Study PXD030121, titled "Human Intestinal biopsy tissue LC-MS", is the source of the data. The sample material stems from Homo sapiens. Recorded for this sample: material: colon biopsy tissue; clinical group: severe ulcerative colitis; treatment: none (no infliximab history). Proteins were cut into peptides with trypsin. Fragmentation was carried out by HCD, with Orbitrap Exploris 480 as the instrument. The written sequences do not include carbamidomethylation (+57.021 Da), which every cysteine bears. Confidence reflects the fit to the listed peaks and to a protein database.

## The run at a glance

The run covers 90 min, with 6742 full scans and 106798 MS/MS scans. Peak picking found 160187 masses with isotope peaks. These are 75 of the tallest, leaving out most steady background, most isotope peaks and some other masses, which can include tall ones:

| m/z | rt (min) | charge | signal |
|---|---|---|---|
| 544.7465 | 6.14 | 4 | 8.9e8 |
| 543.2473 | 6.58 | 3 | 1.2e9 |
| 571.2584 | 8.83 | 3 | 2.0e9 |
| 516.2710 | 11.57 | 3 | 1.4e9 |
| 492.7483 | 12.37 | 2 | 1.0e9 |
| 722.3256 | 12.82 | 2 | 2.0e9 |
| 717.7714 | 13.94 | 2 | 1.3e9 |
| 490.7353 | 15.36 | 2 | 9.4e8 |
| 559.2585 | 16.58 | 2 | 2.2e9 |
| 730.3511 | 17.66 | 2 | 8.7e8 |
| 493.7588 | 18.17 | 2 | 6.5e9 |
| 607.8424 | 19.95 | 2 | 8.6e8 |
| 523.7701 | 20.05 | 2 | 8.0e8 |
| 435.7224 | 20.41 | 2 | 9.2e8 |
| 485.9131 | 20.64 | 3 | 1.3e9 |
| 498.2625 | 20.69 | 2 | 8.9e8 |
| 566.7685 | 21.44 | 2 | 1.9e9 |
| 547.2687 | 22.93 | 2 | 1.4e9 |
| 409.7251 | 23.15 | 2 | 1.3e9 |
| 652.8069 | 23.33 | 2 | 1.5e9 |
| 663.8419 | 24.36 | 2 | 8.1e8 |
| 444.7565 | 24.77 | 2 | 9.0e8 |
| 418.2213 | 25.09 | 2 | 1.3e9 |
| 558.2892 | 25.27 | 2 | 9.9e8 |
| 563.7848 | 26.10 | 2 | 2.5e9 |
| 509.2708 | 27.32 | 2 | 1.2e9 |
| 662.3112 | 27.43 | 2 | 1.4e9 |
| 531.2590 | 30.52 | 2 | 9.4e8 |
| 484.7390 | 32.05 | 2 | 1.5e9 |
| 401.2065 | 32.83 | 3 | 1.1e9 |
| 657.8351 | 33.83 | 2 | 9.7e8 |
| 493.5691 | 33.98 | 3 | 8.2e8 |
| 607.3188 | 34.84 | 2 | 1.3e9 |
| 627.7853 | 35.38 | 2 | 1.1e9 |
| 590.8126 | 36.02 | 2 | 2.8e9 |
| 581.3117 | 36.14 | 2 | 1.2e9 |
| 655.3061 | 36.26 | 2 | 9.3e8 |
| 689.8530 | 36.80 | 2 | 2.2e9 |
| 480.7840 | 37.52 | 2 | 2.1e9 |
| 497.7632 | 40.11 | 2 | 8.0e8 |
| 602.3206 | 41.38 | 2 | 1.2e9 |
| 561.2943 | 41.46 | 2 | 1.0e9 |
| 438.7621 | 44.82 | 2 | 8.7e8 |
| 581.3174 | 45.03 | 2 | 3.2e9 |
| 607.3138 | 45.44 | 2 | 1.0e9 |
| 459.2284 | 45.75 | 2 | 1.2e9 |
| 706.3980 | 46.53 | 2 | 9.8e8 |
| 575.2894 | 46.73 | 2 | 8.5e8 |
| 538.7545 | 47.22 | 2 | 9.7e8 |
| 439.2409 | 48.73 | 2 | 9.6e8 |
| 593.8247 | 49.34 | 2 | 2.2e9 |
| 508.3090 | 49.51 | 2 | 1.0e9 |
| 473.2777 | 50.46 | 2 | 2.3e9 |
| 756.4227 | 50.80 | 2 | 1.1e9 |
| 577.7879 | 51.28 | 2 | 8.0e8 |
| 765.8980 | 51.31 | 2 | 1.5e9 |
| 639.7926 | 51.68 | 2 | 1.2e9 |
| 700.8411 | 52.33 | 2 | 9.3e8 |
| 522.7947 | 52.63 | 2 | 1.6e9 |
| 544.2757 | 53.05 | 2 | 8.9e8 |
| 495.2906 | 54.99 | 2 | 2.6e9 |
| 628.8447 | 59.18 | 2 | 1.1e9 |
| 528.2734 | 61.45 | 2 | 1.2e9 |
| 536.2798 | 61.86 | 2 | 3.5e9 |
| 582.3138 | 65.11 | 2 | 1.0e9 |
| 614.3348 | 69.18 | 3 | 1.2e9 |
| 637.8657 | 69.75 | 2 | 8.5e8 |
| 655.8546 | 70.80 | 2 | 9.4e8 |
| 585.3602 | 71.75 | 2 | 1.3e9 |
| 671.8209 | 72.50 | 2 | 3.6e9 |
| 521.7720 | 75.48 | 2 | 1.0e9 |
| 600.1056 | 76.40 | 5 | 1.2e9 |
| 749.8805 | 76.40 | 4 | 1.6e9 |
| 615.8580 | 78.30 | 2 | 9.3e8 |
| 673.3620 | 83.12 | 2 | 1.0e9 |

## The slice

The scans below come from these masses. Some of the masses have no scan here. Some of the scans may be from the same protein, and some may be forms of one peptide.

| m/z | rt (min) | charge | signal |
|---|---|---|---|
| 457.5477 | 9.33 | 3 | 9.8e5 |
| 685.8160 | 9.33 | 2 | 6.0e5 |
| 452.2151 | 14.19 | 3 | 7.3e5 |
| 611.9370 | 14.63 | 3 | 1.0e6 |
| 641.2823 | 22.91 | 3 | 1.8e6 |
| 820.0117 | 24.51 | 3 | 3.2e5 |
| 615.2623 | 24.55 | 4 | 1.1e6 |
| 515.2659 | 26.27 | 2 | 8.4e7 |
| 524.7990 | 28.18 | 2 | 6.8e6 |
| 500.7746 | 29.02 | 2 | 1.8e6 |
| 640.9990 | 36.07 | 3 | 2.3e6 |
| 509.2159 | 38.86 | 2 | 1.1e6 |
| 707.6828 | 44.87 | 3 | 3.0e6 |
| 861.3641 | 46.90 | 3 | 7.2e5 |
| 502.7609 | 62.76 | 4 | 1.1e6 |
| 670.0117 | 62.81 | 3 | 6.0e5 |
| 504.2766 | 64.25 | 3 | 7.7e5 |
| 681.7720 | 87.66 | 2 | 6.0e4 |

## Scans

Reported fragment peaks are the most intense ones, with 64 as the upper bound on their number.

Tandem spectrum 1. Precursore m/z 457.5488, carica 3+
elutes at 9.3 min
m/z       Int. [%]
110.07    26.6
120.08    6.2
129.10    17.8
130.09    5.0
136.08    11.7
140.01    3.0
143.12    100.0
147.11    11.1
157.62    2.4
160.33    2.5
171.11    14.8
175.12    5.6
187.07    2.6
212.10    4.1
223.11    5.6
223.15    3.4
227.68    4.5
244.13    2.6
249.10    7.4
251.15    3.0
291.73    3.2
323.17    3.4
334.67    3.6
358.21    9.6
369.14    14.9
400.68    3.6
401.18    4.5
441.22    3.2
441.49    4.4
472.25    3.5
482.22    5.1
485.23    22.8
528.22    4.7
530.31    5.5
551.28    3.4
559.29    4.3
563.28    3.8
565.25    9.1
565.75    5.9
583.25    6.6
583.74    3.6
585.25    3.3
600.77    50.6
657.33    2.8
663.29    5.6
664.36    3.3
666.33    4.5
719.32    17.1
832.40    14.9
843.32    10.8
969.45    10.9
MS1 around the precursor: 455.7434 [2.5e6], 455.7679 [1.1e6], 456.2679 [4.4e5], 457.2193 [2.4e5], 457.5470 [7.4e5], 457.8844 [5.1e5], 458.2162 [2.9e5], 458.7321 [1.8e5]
Fragment ions: {"147.11": "y1 +K", "358.21": "y3 +PN", "472.25": "y4 +N", "559.29": "y5 +S", "719.32": "y6 +C", "832.40": "y7 +I", "969.45": "y8 +H", "485.23": "y8^2", "565.25": "y9^2 +C", "600.77": "y10^2 +A", "171.11": "b2 +GI", "129.10": "y1-H2O", "130.09": "y1-NH3", "244.13": "y2-NH3", "143.12": "a2", "212.10": "int NP", "223.15": "int HI-CO", "251.15": "int HI", "369.14": "int ACH", "482.22": "int IACH", "110.07": "Imm-H"}
Interpretation: GIACHICSNPNK (confidence 0.99)
Source protein: Stabilin-1 (STAB1, Q9NY15)

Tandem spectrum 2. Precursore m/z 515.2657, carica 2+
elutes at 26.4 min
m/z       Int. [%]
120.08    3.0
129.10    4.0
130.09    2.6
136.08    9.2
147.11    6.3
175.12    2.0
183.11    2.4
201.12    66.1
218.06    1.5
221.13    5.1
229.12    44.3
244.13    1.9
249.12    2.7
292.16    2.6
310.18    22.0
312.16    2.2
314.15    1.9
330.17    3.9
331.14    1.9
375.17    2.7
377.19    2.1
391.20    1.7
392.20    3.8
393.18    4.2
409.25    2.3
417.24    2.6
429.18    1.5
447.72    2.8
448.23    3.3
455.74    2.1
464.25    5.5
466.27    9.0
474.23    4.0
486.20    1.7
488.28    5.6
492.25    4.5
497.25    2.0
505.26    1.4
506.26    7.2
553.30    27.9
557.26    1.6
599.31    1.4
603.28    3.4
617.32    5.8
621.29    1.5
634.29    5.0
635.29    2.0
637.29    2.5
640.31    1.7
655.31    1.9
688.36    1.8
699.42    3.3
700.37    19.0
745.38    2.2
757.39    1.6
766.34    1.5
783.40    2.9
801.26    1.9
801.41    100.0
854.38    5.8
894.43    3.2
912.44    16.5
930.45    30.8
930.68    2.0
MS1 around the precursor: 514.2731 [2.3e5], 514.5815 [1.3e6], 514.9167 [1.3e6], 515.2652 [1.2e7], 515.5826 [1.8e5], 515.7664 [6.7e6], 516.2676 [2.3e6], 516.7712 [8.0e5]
Fragment ions: {"147.11": "y1 +K", "310.18": "y2 +Y", "409.25": "y3 +V", "466.27": "y4 +G", "553.30": "y5 +S", "700.37": "y6 +F", "801.41": "y7 +T", "930.45": "y8 +E", "229.12": "b2 +VE", "330.17": "b3 +T", "621.29": "b6 +FSG", "129.10": "y1-H2O", "130.09": "y1-NH3", "292.16": "y2-H2O", "783.40": "y7-H2O", "392.20": "y7-H2O^2", "912.44": "y8-H2O", "312.16": "b3-H2O", "603.28": "b6-H2O", "201.12": "a2", "506.26": "precursor-H2O^2", "221.13": "int TF-CO", "244.13": "int SGV", "249.12": "int TF", "391.20": "int FSGV", "393.18": "int TFSG", "120.08": "Imm-F", "136.08": "Imm-Y"}
Interpretation: VETFSGVYK (confidence 0.99)
Source protein: Small ribosomal subunit protein eS7 (RPS7, P62081)

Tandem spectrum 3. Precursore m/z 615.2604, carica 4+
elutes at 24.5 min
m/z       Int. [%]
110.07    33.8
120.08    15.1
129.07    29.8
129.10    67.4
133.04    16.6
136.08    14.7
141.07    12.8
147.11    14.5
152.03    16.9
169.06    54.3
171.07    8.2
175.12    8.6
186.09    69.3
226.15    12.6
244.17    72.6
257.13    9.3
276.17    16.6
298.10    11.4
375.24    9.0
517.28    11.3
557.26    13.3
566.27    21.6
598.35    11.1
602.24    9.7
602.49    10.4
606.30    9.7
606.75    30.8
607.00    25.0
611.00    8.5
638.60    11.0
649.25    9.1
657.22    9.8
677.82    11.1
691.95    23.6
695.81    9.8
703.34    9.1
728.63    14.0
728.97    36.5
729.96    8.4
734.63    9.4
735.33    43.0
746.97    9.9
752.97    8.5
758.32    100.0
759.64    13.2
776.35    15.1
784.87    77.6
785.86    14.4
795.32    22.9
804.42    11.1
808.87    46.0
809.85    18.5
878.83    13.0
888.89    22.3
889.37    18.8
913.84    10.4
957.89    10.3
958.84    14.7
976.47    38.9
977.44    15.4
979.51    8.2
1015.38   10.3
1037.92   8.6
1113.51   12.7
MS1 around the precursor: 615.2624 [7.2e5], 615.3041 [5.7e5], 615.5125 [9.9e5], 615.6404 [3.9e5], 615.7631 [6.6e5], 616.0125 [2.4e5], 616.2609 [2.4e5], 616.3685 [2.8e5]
Fragment ions: {"147.11": "y1 +K", "244.17": "y2 +P", "517.28": "y4 +CL", "804.42": "y7 +GMV", "976.47": "y9 +GD", "1113.51": "y10 +H", "557.26": "y10^2", "695.81": "y12^2 +NY", "808.87": "y14^2 +PE", "888.89": "y15^2 +C", "638.60": "y16^3 +H", "691.95": "y17^3 +C", "734.63": "y18^3 +Q", "758.32": "y19^3 +A", "186.09": "b2 +GQ", "257.13": "b3 +A", "129.10": "y1-H2O", "226.15": "y2-H2O", "169.06": "b2-NH3", "611.00": "precursor-NH3^4", "298.10": "int CH", "110.07": "Imm-H", "133.04": "Imm-C(cam)", "136.08": "Imm-Y"}
Interpretation: GQAQCHCPENYHGDGMVCLPK (confidence 0.99)
Source protein: Stabilin-1 (STAB1, Q9NY15)

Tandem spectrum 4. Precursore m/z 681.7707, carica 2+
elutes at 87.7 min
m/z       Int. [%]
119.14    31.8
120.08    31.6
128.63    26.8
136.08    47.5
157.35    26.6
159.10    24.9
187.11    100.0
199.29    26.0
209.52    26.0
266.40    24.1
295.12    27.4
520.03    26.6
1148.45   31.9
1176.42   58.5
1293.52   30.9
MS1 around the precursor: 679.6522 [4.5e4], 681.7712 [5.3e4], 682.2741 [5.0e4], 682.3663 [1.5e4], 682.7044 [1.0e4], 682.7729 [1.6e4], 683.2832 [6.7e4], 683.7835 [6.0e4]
Fragment ions: {"187.11": "y2 +AP", "1176.42": "b10", "1148.45": "a10"}
Interpretation: CPQNTQCSAEAP (confidence 0.50); alternatively another sequence or form (confidence 0.50)
Source protein: Stabilin-1 (STAB1, Q9NY15), if the peptide is right

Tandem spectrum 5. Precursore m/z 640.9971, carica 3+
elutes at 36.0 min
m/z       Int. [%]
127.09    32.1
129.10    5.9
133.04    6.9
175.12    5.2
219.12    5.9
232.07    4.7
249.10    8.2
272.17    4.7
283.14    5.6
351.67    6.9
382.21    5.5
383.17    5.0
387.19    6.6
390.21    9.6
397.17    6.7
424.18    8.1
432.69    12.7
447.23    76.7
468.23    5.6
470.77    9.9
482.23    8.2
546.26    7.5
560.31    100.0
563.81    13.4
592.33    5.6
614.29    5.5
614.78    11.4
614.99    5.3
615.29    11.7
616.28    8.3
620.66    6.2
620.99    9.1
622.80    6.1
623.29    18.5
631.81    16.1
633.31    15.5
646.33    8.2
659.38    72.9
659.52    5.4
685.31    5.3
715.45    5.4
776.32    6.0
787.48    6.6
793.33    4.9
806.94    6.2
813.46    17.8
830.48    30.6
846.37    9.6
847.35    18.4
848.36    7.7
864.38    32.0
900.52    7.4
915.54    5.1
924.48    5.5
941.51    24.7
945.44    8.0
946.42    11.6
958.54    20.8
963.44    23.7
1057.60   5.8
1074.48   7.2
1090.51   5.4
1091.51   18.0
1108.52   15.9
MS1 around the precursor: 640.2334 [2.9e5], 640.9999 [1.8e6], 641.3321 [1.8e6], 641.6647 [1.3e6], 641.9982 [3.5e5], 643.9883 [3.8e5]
Fragment ions: {"175.12": "y1 +R", "390.21": "y3 +TN", "447.23": "y4 +G", "560.31": "y5 +I", "659.38": "y6 +V", "830.48": "y7 +K[Carbamyl]", "958.54": "y8 +Q", "1057.60": "y9 +V", "633.31": "b6", "793.33": "b7 +C", "397.17": "b7^2", "864.38": "b8 +A", "432.69": "b8^2", "963.44": "b9 +V", "482.23": "b9^2", "1091.51": "b10 +Q", "546.26": "b10^2", "631.81": "b11^2 +K[Carbamyl]", "813.46": "y7-NH3", "941.51": "y8-NH3", "470.77": "y8-H2O^2", "249.10": "b2-NH3", "615.29": "b6-H2O", "616.28": "b6-NH3", "776.32": "b7-NH3", "846.37": "b8-H2O", "847.35": "b8-NH3", "424.18": "b8-NH3^2", "945.44": "b9-H2O", "946.42": "b9-NH3", "1074.48": "b10-NH3", "622.80": "b11-H2O^2", "623.29": "b11-NH3^2", "232.07": "int CA", "133.04": "Imm-C(cam)"}
Interpretation: QHGPNVCAVQK[Carbamyl]VIGTNR (confidence 0.90)
Source protein: Transforming growth factor-beta-induced protein ig-h3 (TGFBI, Q15582)

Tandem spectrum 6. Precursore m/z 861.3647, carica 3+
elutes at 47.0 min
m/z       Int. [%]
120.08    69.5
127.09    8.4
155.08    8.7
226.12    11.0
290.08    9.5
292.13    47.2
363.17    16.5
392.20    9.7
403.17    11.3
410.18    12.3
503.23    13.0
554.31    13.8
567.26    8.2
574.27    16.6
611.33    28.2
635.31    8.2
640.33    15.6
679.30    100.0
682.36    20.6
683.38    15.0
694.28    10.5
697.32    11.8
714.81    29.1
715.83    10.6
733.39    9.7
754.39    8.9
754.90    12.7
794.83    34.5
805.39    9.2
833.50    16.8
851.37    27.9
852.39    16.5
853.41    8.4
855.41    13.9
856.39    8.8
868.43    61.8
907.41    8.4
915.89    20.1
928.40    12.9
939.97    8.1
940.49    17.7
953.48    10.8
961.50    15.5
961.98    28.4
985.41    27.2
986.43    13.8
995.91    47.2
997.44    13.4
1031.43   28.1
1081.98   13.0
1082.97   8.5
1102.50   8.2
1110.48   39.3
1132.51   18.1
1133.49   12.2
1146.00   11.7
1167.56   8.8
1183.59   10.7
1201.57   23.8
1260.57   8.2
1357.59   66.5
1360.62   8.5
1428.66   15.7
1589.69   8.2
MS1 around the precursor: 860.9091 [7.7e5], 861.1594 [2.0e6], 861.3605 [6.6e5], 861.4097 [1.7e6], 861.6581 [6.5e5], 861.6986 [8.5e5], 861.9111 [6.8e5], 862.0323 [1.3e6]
Fragment ions: {"694.28": "y5", "928.40": "y7 +PH", "985.41": "y8 +G", "1357.59": "y12", "679.30": "y12^2", "714.81": "y13^2 +A", "794.83": "y14^2 +C", "851.37": "y15^2 +L", "915.89": "y16^2 +E", "995.91": "y17^2 +C", "1031.43": "y18^2 +A", "1110.48": "y20^2 +GT", "1146.00": "y21^2 +A", "292.13": "b3 +SGF", "363.17": "b4 +A", "503.23": "b6-H2O", "574.27": "b7-H2O", "127.09": "int PG-CO", "155.08": "int PG", "226.12": "int APG", "290.08": "int CE", "403.17": "int CEL", "120.08": "Imm-F"}
Interpretation: SGFAGTACELCAPGAFGPHCQACR (confidence 0.99)
Source protein: Stabilin-1 (STAB1, Q9NY15)

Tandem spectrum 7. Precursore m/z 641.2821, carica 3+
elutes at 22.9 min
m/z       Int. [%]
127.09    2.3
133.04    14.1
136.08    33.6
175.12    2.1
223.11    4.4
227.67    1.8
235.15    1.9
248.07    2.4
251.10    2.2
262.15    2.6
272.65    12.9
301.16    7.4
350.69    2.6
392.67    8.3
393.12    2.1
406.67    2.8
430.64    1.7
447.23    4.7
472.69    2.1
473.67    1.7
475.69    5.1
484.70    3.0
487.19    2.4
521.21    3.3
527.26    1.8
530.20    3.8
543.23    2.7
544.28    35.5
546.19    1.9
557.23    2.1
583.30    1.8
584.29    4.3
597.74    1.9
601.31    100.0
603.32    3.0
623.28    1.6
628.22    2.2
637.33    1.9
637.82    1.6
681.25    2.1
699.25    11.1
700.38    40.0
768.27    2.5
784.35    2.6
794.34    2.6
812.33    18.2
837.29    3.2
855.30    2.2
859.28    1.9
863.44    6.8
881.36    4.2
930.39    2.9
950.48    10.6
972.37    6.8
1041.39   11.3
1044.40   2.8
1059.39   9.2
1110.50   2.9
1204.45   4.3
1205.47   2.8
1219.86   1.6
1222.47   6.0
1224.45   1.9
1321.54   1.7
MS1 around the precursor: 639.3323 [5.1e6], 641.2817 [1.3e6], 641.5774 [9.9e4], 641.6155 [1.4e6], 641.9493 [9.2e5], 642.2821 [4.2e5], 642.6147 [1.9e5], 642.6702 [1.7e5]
Fragment ions: {"175.12": "y1 +R", "262.15": "y2 +S", "447.23": "y4 +GQ", "544.28": "y5 +P", "272.65": "y5^2", "601.31": "y6 +G", "301.16": "y6^2", "700.38": "y7 +V", "350.69": "y7^2", "863.44": "y8 +Y", "950.48": "y9 +S", "1110.50": "y10 +C", "628.22": "b6", "699.25": "b7 +A", "812.33": "b8 +L", "406.67": "b8^2", "972.37": "b9 +C", "1059.39": "b10 +S", "530.20": "b10^2", "1222.47": "b11 +Y", "1321.54": "b12 +V", "527.26": "y5-NH3", "583.30": "y6-H2O", "584.29": "y6-NH3", "681.25": "b7-H2O", "1041.39": "b10-H2O", "521.21": "b10-H2O^2", "1204.45": "b11-H2O", "223.11": "int SY-CO", "248.07": "int CS", "251.10": "int SY", "133.04": "Imm-C(cam)", "136.08": "Imm-Y"}
Interpretation: GGCHTDALCSYVGPGQSR (confidence 0.99)
Source protein: Stabilin-1 (STAB1, Q9NY15)

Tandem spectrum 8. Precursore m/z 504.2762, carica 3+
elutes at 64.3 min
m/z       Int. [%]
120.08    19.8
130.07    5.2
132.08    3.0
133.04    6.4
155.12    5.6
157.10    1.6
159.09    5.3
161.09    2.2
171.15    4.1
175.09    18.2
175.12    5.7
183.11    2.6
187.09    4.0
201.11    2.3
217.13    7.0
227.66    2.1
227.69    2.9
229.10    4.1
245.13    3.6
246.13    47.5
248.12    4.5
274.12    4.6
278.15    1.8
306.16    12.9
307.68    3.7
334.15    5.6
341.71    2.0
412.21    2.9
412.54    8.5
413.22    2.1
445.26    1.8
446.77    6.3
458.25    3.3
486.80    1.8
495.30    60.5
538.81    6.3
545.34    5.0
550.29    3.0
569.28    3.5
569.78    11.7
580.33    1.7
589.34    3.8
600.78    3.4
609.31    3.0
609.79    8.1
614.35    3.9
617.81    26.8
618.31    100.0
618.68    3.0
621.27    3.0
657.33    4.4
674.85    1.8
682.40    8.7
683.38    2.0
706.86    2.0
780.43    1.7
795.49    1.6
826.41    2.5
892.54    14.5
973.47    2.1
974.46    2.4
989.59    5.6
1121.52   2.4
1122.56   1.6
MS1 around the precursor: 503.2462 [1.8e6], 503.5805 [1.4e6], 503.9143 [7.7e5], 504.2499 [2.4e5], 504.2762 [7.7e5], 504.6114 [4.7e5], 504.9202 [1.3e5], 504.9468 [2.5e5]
Fragment ions: {"175.12": "y1 +R", "545.34": "y5", "682.40": "y6 +H", "341.71": "y6^2", "892.54": "y8 +PL", "446.77": "y8^2", "989.59": "y9 +P", "495.30": "y9^2", "538.81": "y10^2 +S", "589.34": "y11^2 +T", "334.15": "b2 +FW", "580.33": "y11-H2O^2", "306.16": "a2", "445.26": "int PPLH", "120.08": "Imm-F", "159.09": "Imm-W"}
Interpretation: FWTSPPLHSLGLR (confidence 0.99)
Source protein: Stabilin-1 (STAB1, Q9NY15)

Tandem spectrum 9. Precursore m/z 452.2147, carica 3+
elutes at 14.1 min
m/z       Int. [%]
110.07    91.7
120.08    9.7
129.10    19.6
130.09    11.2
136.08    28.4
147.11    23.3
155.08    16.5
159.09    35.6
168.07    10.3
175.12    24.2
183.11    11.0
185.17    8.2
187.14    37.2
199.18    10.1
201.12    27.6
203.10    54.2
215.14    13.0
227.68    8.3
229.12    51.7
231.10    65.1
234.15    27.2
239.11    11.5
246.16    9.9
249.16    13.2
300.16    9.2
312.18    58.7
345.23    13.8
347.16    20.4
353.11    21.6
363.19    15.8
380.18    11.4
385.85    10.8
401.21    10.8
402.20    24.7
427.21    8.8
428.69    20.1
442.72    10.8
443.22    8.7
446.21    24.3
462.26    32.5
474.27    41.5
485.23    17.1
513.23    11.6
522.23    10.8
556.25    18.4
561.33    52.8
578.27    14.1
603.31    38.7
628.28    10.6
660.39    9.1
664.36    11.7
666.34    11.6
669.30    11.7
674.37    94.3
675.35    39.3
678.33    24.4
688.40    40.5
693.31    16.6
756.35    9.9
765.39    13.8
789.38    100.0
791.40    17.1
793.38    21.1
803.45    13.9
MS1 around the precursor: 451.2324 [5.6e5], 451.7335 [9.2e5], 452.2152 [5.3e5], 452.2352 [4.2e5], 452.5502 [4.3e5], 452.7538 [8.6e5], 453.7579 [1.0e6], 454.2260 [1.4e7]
Fragment ions: {"175.12": "y1 +R", "312.18": "y2 +H", "427.21": "y3 +D", "556.25": "y4 +E", "693.31": "y5 +H", "347.16": "y5^2", "428.69": "y6^2 +Y", "485.23": "y7^2 +L", "578.27": "y8^2 +W", "385.85": "y8^3", "522.23": "b8^2", "513.23": "b8-H2O^2", "446.21": "precursor-H2O^3", "110.07": "Imm-H", "136.08": "Imm-Y", "159.09": "Imm-W"}
Interpretation: QAWLYHEDHR (confidence 0.99)
Source protein: Stabilin-1 (STAB1, Q9NY15)
Likely co-fragmented peptide: LDAEEVAR [z=2] - b2 229.12, y2 246.16, b3 300.16, y3 345.23, y4 474.27, y5 603.31, y7 789.38

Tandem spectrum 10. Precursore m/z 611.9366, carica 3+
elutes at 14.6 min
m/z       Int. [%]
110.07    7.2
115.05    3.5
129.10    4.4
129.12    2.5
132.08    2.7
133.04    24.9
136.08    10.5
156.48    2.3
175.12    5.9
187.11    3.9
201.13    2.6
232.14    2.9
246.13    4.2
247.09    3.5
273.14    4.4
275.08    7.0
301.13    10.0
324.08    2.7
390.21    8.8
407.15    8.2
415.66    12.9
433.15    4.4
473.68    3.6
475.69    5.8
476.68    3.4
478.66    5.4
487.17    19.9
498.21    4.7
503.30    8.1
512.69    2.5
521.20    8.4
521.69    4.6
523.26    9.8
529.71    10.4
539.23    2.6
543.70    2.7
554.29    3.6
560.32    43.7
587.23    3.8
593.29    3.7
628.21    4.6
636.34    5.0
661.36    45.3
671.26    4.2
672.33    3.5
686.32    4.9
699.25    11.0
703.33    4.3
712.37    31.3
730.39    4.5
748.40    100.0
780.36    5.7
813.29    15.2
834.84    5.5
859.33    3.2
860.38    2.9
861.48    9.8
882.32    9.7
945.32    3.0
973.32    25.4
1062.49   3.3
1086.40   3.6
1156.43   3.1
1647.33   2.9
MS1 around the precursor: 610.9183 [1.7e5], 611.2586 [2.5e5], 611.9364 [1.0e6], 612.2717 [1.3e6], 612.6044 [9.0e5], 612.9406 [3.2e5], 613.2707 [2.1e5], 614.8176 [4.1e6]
Fragment ions: {"175.12": "y1 +R", "390.21": "y3 +NT", "503.30": "y4 +L", "560.32": "y5 +G", "661.36": "y6 +T", "748.40": "y7 +S", "861.48": "y8 +L", "672.33": "y12^2", "780.36": "y14^2 +SE", "860.38": "y15^2 +C", "115.05": "b2 +GG", "275.08": "b3 +C", "628.21": "b6 +SEH", "699.25": "b7 +A", "813.29": "b8 +N", "407.15": "b8^2", "973.32": "b9 +C", "487.17": "b9^2", "1086.40": "b10 +L", "587.23": "b11^2 +S", "730.39": "y7-H2O", "478.66": "b9-NH3^2", "1156.43": "b11-NH3", "247.09": "a3", "671.26": "a7", "945.32": "a9", "201.13": "int LS", "110.07": "Imm-H", "129.12": "Imm-R", "133.04": "Imm-C(cam)"}
Interpretation: GGCSEHANCLSTGLNTR (confidence 0.99)
Source protein: Stabilin-1 (STAB1, Q9NY15)

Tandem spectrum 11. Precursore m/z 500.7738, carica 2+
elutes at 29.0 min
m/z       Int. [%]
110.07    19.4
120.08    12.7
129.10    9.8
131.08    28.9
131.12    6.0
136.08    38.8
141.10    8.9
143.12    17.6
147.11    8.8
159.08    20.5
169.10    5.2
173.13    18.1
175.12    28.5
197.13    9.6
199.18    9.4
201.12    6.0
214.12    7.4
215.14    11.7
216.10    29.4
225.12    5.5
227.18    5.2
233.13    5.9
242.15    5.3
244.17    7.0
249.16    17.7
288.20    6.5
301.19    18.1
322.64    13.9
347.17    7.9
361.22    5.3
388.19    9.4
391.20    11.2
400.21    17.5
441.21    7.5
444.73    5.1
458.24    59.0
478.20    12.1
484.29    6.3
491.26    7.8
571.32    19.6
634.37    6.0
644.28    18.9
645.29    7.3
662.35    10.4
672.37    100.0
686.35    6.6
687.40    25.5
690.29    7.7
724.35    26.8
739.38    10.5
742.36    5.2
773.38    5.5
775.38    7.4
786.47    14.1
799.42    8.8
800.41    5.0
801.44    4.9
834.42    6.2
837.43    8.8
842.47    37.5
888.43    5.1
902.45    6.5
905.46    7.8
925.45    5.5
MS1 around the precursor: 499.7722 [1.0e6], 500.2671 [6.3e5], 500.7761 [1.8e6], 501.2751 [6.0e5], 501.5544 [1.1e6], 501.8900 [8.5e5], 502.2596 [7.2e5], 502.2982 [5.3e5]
Fragment ions: {"175.12": "y1 +R", "458.24": "y4 +PAD", "571.32": "y5 +L", "672.37": "y6 +T", "842.47": "y8 +GI", "159.08": "b2 +SA", "216.10": "b3 +G", "441.21": "y4-NH3", "131.08": "a2", "242.15": "int AGI"}
Interpretation: SAGITLPADR (confidence 0.99)
Source protein: Stabilin-1 (STAB1, Q9NY15)

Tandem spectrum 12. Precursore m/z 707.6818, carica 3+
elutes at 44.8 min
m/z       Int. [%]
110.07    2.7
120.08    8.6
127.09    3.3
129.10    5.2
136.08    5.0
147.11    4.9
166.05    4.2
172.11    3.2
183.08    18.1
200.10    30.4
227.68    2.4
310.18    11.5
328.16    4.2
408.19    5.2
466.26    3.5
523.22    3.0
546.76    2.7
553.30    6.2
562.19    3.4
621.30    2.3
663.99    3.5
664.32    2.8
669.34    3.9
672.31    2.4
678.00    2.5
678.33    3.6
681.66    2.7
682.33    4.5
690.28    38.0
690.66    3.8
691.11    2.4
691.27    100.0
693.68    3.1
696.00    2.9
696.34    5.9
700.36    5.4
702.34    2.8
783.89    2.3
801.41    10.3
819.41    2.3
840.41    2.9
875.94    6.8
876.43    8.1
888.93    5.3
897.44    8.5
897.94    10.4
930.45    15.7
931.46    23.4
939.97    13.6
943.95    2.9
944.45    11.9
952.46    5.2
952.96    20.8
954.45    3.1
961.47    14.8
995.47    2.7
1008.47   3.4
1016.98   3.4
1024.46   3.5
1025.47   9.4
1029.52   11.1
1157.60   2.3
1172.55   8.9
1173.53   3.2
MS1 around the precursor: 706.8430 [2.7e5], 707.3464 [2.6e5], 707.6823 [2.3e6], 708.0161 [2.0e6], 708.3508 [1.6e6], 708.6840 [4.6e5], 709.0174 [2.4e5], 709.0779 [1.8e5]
Compared with scan 2, the neutral mass is about 1091.51 Da heavier. Recurring here: that scan's y1, y2, y4, y5, y6, y7 and y8.
Fragment ions: {"147.11": "y1 +K", "310.18": "y2 +Y", "466.26": "y4 +GV", "553.30": "y5 +S", "700.36": "y6 +F", "801.41": "y7 +T", "930.45": "y8 +E", "1029.52": "y9 +V", "669.34": "y11^2 +HK[Carbamyl]", "840.41": "y14^2 +NVE", "897.44": "y15^2 +N", "961.47": "y16^2 +Q", "200.10": "b2 +AQ", "328.16": "b3 +Q", "546.76": "b9^2", "129.10": "y1-H2O", "888.93": "y15-NH3^2", "952.46": "y16-H2O^2", "952.96": "y16-NH3^2", "1016.98": "y17-NH3^2", "183.08": "b2-NH3", "702.34": "b12-H2O^2", "897.94": "b16-NH3^2", "172.11": "a2", "110.07": "Imm-H", "120.08": "Imm-F", "136.08": "Imm-Y"}
Interpretation: AQQNNVEHK[Carbamyl]VETFSGVYK (confidence 0.85); alternatively another sequence or form (confidence 0.15)
Source protein: Small ribosomal subunit protein eS7 (RPS7, P62081)

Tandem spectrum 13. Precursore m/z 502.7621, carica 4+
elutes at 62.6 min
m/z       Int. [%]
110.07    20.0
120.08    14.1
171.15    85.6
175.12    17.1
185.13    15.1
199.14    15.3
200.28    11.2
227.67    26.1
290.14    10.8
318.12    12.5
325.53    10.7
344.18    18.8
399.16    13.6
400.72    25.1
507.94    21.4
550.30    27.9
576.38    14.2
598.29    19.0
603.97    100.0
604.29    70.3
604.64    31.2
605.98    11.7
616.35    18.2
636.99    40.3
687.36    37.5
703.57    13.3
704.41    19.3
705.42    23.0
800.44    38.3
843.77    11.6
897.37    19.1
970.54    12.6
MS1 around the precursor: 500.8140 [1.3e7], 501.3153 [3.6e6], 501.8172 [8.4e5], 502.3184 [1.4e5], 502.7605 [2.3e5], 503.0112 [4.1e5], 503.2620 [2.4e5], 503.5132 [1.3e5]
Fragment ions: {"175.12": "y1 +R", "550.30": "y4 +FID", "687.36": "y5 +H", "344.18": "y5^2", "800.44": "y6 +L", "400.72": "y6^2", "970.54": "y8 +GI", "603.97": "y16^3", "636.99": "y17^3 +V", "199.14": "b2 +VV", "171.15": "a2", "110.07": "Imm-H", "120.08": "Imm-F"}
Interpretation: VVSSDHEAVNGILHFIDR (confidence 0.90)
Source protein: Stabilin-1 (STAB1, Q9NY15)

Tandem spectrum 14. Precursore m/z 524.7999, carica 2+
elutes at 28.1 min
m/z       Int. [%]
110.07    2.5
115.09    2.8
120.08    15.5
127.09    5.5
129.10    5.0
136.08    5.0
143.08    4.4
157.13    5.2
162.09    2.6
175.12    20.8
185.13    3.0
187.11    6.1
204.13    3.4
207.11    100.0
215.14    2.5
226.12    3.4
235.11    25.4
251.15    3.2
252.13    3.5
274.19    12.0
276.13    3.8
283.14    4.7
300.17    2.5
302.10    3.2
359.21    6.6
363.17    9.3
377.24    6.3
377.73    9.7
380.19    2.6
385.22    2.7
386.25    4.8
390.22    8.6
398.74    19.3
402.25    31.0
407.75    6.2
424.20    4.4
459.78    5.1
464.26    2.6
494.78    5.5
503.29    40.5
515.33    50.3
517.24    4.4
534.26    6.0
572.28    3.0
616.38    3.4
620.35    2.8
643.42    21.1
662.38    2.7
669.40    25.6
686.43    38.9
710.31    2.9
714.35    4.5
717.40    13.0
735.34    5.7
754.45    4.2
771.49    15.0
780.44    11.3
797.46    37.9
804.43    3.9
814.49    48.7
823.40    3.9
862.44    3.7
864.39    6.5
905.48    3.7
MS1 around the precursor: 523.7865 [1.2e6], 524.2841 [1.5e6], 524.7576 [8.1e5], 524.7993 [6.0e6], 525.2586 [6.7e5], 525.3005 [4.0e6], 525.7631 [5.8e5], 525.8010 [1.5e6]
Fragment ions: {"175.12": "y1 +R", "274.19": "y2 +V", "402.25": "y3 +Q", "515.33": "y4 +I", "686.43": "y5 +K[Carbamyl]", "814.49": "y6 +Q", "407.75": "y6^2", "235.11": "b2 +SF", "363.17": "b3 +Q", "534.26": "b4 +K[Carbamyl]", "385.22": "y3-NH3", "669.40": "y5-NH3", "797.46": "y6-NH3", "517.24": "b4-NH3", "207.11": "a2", "276.13": "int FQ", "300.17": "int QK[Carbamyl]", "120.08": "Imm-F"}
Interpretation: SFQK[Carbamyl]IQVR (confidence 0.90)
Source protein: Small ribosomal subunit protein eS7 (RPS7, P62081)

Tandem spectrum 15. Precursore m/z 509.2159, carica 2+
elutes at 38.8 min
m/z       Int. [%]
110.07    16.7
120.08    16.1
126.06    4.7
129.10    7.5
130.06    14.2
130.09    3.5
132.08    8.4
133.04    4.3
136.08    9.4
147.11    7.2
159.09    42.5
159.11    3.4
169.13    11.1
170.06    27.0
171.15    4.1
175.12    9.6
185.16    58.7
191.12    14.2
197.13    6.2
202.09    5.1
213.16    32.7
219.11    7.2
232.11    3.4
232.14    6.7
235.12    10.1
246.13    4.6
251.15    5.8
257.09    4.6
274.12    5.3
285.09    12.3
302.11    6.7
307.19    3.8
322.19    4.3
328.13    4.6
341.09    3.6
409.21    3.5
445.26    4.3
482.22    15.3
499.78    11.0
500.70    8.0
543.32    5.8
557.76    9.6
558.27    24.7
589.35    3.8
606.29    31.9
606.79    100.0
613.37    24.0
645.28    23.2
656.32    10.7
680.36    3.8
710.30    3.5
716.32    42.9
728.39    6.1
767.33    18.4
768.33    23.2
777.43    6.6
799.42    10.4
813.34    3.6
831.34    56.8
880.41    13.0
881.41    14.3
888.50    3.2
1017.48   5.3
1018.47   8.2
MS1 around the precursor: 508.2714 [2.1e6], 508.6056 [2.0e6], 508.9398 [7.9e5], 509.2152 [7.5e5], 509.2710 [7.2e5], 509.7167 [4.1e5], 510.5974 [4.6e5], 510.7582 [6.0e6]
Fragment ions: {"175.12": "y1 +R", "322.19": "y2 +F", "482.22": "y3 +C", "645.28": "y4 +Y", "716.32": "y5 +A", "831.34": "y6 +D", "302.11": "b2 +WD", "274.12": "a2", "500.70": "precursor-NH3^2", "120.08": "Imm-F", "133.04": "Imm-C(cam)", "136.08": "Imm-Y", "159.09": "Imm-W"}
Interpretation: WDAYCFR (confidence 0.99)
Source protein: Stabilin-1 (STAB1, Q9NY15)

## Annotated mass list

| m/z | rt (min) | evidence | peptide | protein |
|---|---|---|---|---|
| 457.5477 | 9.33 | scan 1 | GIACHICSNPNK | STAB1 |
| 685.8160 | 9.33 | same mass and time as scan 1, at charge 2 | GIACHICSNPNK | STAB1 |
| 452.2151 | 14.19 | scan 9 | QAWLYHEDHR | STAB1 |
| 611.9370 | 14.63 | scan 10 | GGCSEHANCLSTGLNTR | STAB1 |
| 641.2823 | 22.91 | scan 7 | GGCHTDALCSYVGPGQSR | STAB1 |
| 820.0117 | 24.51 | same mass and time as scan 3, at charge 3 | GQAQCHCPENYHGDGMVCLPK | STAB1 |
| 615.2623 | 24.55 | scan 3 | GQAQCHCPENYHGDGMVCLPK | STAB1 |
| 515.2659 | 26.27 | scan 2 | VETFSGVYK | RPS7 |
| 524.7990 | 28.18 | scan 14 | SFQK[Carbamyl]IQVR | RPS7 |
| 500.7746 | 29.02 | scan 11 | SAGITLPADR | STAB1 |
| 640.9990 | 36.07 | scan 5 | QHGPNVCAVQK[Carbamyl]VIGTNR | TGFBI |
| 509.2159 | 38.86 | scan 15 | WDAYCFR | STAB1 |
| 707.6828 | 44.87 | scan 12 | AQQNNVEHK[Carbamyl]VETFSGVYK | RPS7 |
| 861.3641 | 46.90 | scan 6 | SGFAGTACELCAPGAFGPHCQACR | STAB1 |
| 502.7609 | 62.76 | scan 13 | VVSSDHEAVNGILHFIDR | STAB1 |
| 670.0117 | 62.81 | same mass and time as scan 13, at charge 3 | VVSSDHEAVNGILHFIDR | STAB1 |
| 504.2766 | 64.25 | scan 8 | FWTSPPLHSLGLR | STAB1 |
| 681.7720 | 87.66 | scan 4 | CPQNTQCSAEAP (only a guess) | STAB1, if the peptide is right |

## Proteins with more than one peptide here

- Scans 1, 3, 6, 7, 8, 9, 10, 11, 13 and 15: 10 peptides of Stabilin-1 (STAB1, Q9NY15). These scans cover residues 253-273, 764-775, 914-931, 1010-1019, 1689-1706, 1779-1788, 1915-1927, 1999-2022, 2142-2158 and 2295-2301 of its 2570 residues. Scan 4 may belong here too.
- Scans 2, 12 and 14: 3 peptides of Small ribosomal subunit protein eS7 (RPS7, P62081). These scans cover residues 71-78 and 161-178 of its 194 residues.